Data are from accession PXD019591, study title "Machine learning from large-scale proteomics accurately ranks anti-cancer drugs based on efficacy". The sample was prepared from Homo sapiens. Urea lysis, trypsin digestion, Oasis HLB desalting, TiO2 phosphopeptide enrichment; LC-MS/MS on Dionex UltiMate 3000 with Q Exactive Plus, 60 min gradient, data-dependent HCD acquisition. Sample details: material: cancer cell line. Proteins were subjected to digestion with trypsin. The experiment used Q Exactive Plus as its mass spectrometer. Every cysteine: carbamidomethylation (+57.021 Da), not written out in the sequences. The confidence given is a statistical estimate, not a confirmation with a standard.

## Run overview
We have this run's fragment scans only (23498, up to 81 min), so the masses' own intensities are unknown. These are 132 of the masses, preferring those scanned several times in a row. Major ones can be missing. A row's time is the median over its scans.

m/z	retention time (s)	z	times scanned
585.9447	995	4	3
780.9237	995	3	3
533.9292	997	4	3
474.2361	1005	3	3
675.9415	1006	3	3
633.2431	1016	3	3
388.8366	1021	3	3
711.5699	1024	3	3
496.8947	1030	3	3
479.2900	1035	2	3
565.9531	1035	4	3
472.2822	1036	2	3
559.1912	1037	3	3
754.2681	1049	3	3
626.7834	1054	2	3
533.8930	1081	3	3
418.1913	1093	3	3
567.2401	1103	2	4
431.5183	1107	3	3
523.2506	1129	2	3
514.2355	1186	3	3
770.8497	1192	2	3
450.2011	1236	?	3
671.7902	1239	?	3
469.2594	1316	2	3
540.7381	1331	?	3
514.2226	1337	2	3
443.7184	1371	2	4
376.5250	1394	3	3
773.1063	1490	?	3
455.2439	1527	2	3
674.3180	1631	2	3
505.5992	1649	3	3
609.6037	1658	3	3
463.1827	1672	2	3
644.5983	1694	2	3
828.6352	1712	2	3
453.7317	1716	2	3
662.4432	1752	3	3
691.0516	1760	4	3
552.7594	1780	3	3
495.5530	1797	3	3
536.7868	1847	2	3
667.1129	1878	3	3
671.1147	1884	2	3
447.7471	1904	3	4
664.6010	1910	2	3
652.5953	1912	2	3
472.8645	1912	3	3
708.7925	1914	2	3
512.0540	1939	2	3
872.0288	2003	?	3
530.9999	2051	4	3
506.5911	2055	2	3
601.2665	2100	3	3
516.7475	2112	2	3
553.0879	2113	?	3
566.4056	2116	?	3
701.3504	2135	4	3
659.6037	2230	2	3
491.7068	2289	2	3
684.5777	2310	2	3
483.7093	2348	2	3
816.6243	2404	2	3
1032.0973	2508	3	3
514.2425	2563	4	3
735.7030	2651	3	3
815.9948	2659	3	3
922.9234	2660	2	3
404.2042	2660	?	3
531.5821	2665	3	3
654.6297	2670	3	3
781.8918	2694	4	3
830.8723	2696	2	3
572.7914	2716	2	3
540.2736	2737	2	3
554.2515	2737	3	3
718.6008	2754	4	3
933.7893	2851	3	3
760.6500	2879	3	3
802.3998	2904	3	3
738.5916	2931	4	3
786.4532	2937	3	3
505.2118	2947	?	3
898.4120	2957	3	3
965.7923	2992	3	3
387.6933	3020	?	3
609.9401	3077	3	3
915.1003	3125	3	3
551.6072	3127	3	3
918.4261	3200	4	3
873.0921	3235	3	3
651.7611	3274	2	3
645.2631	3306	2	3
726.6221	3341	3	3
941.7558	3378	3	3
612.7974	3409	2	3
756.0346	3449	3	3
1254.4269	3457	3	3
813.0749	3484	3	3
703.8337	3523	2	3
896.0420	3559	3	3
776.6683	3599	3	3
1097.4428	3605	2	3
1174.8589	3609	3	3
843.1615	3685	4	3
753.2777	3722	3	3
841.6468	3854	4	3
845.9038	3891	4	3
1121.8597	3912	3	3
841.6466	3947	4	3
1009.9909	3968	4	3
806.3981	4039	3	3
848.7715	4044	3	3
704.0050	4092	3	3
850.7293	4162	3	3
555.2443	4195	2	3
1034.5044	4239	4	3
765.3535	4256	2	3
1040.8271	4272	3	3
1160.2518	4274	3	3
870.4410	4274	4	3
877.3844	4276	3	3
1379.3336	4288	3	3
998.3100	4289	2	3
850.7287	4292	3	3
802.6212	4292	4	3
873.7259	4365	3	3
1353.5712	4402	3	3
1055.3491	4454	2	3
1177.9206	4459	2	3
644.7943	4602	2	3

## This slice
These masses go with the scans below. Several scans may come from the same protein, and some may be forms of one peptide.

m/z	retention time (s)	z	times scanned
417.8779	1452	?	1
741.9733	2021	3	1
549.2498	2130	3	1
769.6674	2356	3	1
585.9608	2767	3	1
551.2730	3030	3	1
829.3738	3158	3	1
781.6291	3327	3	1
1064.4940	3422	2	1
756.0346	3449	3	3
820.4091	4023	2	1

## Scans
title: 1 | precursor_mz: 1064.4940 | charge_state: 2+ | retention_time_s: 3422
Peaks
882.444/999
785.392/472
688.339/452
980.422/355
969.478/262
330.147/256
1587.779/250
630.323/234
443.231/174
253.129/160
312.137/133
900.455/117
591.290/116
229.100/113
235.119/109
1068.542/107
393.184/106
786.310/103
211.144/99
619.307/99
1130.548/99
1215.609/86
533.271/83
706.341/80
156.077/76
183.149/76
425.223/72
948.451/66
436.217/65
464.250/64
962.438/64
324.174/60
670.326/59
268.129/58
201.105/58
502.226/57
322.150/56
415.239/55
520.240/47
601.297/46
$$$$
Rank 1: IPMTPTSSFVSPPPPTAS(ph)PH - high, 98%
Protein: Interferon regulatory factor 2-binding protein 2 (IRF2BP2, Q7Z5L9)
Peak assignments: 156.08 y1, 183.15 a2, 201.11 int. PM-CO, 211.14 b2, 229.10 int. PM, 235.12 y2-H2O, 253.13 y2, 312.14 int. PMT-H2O, 322.15 y3-H3PO4, 324.17 b3-H2O, 330.15 int. PMT, 393.18 y4-H3PO4, 415.24 a4, 425.22 b4-H2O, 443.23 b4, 464.25 int. PPPTA, 520.24 int. PTSSF, 591.29 y6-H3PO4, 619.31 int. PTSSFV, 688.34 y7-H3PO4, 785.39 y8-H3PO4, 786.31 y7, 882.44 y9-H3PO4, 969.48 y10-H3PO4, 980.42 y9, 1068.54 y11-H3PO4, 1130.55 b11-H2O, 1215.61 y12-H3PO4, 1587.78 y16-H3PO4

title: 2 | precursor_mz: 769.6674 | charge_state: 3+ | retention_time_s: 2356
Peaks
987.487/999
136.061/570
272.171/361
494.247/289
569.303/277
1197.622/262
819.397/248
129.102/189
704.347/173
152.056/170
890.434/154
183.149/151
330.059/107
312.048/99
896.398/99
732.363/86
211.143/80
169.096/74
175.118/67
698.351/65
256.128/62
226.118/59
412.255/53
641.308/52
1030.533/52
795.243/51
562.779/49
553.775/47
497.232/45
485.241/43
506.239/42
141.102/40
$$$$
Rank 1: MSS(ph)RSS(ph)DAKPLPASYPAEPR - very low, 15%; else MSSRS(ph)S(ph)DAKPLPASYPAEPR - very low, 15%; else MS(ph)SRSS(ph)DAKPLPASYPAEPR - very low, 15%; else MSS(ph)RS(ph)SDAKPLPASYPAEPR - very low, 15%
Too few site-determining ions to place the modification firmly.
Protein: Junctional cadherin 5-associated protein (JCAD, Q9P266), if the peptide is right
Peak assignments, assuming the first: 141.10 int. PA-CO, 169.10 int. PA, 175.12 y1, 183.15 int. PL-CO, 211.14 int. PL, 256.13 int. PAS, 272.17 y2, 485.24 y9-H2O++, 494.25 y9++, 569.30 y5, 641.31 y17+++, 732.36 y6, 819.40 y7, 890.43 y8, 987.49 y9, 1197.62 y11

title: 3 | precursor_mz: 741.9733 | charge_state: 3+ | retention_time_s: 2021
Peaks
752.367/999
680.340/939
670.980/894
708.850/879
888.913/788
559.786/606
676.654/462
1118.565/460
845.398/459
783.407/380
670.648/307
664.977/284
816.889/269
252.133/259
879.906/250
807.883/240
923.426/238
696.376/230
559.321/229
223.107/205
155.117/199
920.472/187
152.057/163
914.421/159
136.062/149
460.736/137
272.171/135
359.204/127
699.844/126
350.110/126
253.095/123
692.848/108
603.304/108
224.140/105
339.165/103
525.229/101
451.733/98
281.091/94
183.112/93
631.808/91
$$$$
Rank 1: S(ph)LS(ph)SGESGPGSPTHSHSLSPR - fairly high, 85%; else S(ph)LSS(ph)GESGPGSPTHSHSLSPR - very low, 15%
Too few site-determining ions to place the modification firmly.
Protein: Microtubule-associated serine/threonine-protein kinase 2 (MAST2, Q6P0Q8)
Peak assignments, assuming the first: 183.11 b2-H3PO4, 253.10 a2, 272.17 y2, 281.09 b2, 339.17 int. PGSP, 350.11 b3-H3PO4, 359.20 y3, 451.73 y8-H2O++, 460.74 y8++, 559.32 y5, 559.79 y10++, 603.30 y11++, 631.81 y12++, 680.34 y13++, 696.38 y6, 699.84 y14-H2O++, 708.85 y14++, 752.37 y15++, 783.41 y7, 807.88 y16-H2O++, 816.89 y16++, 845.40 y17++, 879.91 y18-H2O++, 888.91 y18++, 920.47 y8, 923.43 y19-H3PO4++, 1118.57 y10

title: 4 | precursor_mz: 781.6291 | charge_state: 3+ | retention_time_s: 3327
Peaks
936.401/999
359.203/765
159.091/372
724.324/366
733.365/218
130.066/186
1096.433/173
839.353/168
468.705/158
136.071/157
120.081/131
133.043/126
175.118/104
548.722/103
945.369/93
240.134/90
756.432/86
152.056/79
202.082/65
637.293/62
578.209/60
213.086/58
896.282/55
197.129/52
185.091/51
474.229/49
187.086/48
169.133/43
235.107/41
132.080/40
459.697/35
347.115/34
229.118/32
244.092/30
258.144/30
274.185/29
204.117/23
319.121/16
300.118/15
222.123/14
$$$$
Rank 1: EKS(ph)MDQDFWCPDSYDPSR - high, 99%
Protein: Junctional cadherin 5-associated protein (JCAD, Q9P266)
Peak assignments: 120.08 Imm-F, 133.04 Imm-C(cam), 159.09 Imm-W, 175.12 y1, 185.09 int. PS, 213.09 int. PD, 240.13 b2-H2O, 244.09 int. DQ, 258.14 b2, 300.12 int. PDS, 319.12 int. WC-CO, 347.12 int. WC, 359.20 y3, 459.70 y8-H2O++, 468.71 y8++, 474.23 y4, 548.72 y9++, 578.21 int. PDSYD, 637.29 y5, 724.32 y6, 839.35 y7, 896.28 b7-H2O, 936.40 y8, 1096.43 y9

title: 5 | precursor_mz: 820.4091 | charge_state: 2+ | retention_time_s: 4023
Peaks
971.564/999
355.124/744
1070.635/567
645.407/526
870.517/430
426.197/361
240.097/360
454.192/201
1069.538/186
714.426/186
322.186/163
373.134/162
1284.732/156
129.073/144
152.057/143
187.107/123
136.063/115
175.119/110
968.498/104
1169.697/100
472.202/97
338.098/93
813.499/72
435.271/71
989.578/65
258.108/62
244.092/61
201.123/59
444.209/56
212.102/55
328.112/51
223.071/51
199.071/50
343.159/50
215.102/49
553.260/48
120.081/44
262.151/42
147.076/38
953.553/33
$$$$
Rank 1: EQDVVTGVS(ph)PLLFR - high, 99%
Protein: Microtubule-associated serine/threonine-protein kinase 2 (MAST2, Q6P0Q8)
Peak assignments: 120.08 Imm-F, 175.12 y1, 187.11 int. DV-CO, 201.12 int. VT, 215.10 int. DV, 240.10 b2-H2O, 244.09 int. QD, 258.11 b2, 322.19 y2, 343.16 int. QDV, 355.12 b3-H2O, 373.13 b3, 435.27 y3, 444.21 a4, 454.19 b4-H2O, 472.20 b4, 553.26 b5-H2O, 645.41 y5, 714.43 y6-H3PO4, 813.50 y7-H3PO4, 870.52 y8-H3PO4, 968.50 y8, 971.56 y9-H3PO4, 1069.54 y9, 1070.64 y10-H3PO4, 1169.70 y11-H3PO4, 1284.73 y12-H3PO4

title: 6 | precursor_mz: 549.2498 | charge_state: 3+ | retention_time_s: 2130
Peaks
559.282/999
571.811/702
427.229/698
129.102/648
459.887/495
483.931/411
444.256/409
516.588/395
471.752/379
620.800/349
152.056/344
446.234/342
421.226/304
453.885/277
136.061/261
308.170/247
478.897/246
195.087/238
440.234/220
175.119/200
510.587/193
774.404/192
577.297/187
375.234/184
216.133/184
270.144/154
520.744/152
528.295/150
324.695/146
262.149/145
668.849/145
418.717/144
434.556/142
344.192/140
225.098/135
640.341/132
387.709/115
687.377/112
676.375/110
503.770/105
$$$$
Rank 1: LGHSLS(ph)VSKDS(ph)ISR - fairly high, 90%; else LGHS(ph)LSVSKDS(ph)ISR - very low, 5%
Too few site-determining ions to place the modification firmly.
Protein: Junctional cadherin 5-associated protein (JCAD, Q9P266)
Peak assignments, assuming the first: 175.12 y1, 262.15 y2, 308.17 b3, 344.19 y6-H3PO4++, 375.23 y3, 387.71 y7-H3PO4++, 444.26 y4-H3PO4, 503.77 b10-H3PO4++, 516.59 precursor-H3PO4+++, 520.74 y9-H3PO4++, 559.28 y5-H3PO4, 620.80 y11-H3PO4++, 676.38 b7-H3PO4, 687.38 y6-H3PO4, 774.40 y7-H3PO4

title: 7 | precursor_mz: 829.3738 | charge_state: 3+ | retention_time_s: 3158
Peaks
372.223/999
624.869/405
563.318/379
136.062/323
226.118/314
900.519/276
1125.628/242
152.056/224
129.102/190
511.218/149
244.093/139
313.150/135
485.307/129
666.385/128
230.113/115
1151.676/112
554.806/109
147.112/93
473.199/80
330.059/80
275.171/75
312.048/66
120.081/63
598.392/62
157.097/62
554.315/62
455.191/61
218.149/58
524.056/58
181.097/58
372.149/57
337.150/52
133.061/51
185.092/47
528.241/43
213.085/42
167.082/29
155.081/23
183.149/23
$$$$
Rank 1: DQQTQTS(ph)FSEEPQSSQLLPGAK - low, 40%; else DQQTQTSFS(ph)EEPQSSQLLPGAK - very low, 35%; else DQQTQT(ph)SFSEEPQSSQLLPGAK - very low, 20%
Too few site-determining ions to place the modification firmly.
Protein: Junctional cadherin 5-associated protein (JCAD, Q9P266)
Peak assignments, assuming the first: 120.08 Imm-F, 129.10 y1-H2O, 147.11 y1, 155.08 int. PG, 218.15 y2, 226.12 int. PQ, 230.11 int. QT, 244.09 b2, 275.17 y3, 313.15 int. PQS, 372.15 b3, 372.22 y4, 455.19 b4-H2O, 473.20 b4, 485.31 y5, 528.24 int. PQSSQ, 554.32 y11-H2O++, 554.81 y11-NH3++, 563.32 y11++, 598.39 y6, 900.52 y9, 1125.63 y11

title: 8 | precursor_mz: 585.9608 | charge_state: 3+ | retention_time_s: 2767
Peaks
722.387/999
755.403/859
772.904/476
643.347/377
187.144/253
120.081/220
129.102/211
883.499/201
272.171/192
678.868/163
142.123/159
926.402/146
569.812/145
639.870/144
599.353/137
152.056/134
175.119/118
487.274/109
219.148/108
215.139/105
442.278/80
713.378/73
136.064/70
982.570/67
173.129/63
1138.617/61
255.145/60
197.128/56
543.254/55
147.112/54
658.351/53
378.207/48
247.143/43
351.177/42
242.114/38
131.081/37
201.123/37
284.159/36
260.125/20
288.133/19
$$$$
Rank 1: ITSAFS(ph)SVKPSEAVPR - medium, 70%; else ITSAFSS(ph)VKPSEAVPR - very low, 30%
Too few site-determining ions to place the modification firmly.
Protein: Junctional cadherin 5-associated protein (JCAD, Q9P266)
Peak assignments, assuming the first: 120.08 Imm-F, 175.12 y1, 187.14 a2, 197.13 b2-H2O, 215.14 b2, 242.11 int. TSA-H2O, 255.15 y2-NH3, 260.13 int. TSA, 272.17 y2, 284.16 b3-H2O, 378.21 y7++, 442.28 y4, 569.81 y11-H3PO4++, 643.35 y12-H3PO4++, 658.35 y6, 678.87 y13-H3PO4++, 722.39 y14-H3PO4++, 755.40 y7, 772.90 y15-H3PO4++, 883.50 y8, 982.57 y9, 1138.62 y11-H3PO4

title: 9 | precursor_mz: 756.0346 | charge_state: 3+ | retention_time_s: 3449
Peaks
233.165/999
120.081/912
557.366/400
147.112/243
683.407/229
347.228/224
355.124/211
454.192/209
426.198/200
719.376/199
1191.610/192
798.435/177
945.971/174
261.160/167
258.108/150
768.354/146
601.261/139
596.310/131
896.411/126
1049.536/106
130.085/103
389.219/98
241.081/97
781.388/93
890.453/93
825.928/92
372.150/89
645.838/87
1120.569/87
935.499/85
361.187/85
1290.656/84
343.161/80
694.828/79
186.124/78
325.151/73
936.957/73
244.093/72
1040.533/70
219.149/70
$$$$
Rank 1: unknown

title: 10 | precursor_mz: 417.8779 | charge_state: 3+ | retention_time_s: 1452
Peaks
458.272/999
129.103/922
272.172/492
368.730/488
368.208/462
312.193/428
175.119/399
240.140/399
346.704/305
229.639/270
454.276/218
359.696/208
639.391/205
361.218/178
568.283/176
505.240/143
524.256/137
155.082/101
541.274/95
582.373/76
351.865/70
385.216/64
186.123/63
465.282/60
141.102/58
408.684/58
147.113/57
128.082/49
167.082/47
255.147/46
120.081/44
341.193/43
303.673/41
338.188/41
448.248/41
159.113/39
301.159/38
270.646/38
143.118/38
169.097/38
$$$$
Rank 1: no peptide assigned

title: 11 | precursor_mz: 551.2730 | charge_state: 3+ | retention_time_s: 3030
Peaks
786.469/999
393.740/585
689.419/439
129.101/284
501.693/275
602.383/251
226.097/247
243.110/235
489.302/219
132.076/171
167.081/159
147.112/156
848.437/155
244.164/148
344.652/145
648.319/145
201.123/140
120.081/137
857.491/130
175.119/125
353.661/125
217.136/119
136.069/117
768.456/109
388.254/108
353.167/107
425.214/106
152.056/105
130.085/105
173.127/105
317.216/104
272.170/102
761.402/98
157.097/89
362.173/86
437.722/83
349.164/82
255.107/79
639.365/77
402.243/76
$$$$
Rank 1: NQS(ph)LGQSAPSLTAGLK - medium, 75%; else NQSLGQS(ph)APSLTAGLK - very low, 25%
Too few site-determining ions to place the modification firmly.
Protein: Microtubule-associated serine/threonine-protein kinase 2 (MAST2, Q6P0Q8)
Peak assignments, assuming the first: 129.10 y1-H2O, 130.09 y1-NH3, 147.11 y1, 173.13 int. SL-CO, 201.12 int. SL, 243.11 b2, 317.22 y3, 388.25 y4, 393.74 y8++, 425.21 b4-H3PO4, 489.30 y5, 602.38 y6, 689.42 y7, 768.46 y8-H2O, 786.47 y8

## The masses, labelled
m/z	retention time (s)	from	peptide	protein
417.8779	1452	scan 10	no label	-
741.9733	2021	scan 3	S(ph)LS(ph)SGESGPGSPTHSHSLSPR (site uncertain)	MAST2
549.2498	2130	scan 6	LGHSLS(ph)VSKDS(ph)ISR (site uncertain)	JCAD
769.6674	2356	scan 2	MSS(ph)RSS(ph)DAKPLPASYPAEPR (only a guess)	JCAD, if the peptide is right
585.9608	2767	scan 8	ITSAFS(ph)SVKPSEAVPR (site uncertain)	JCAD
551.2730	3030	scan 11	NQS(ph)LGQSAPSLTAGLK (site uncertain)	MAST2
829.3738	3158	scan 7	DQQTQTS(ph)FSEEPQSSQLLPGAK (site uncertain)	JCAD
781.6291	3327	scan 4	EKS(ph)MDQDFWCPDSYDPSR	JCAD
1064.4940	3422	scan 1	IPMTPTSSFVSPPPPTAS(ph)PH	IRF2BP2
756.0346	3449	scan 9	no label	-
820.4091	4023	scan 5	EQDVVTGVS(ph)PLLFR	MAST2

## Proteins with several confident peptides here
- Scans 3, 5 and 11: 3 peptides of Microtubule-associated serine/threonine-protein kinase 2 (MAST2, Q6P0Q8). These scans cover residues 58-71, 142-157 and 1254-1274 of its 1798 residues.
- Scans 4, 6, 7 and 8: 4 peptides of Junctional cadherin 5-associated protein (JCAD, Q9P266). These scans cover residues 688-709, 1005-1020, 1314-1327 and 1338-1355 of its 1359 residues. Scan 2 may belong here too.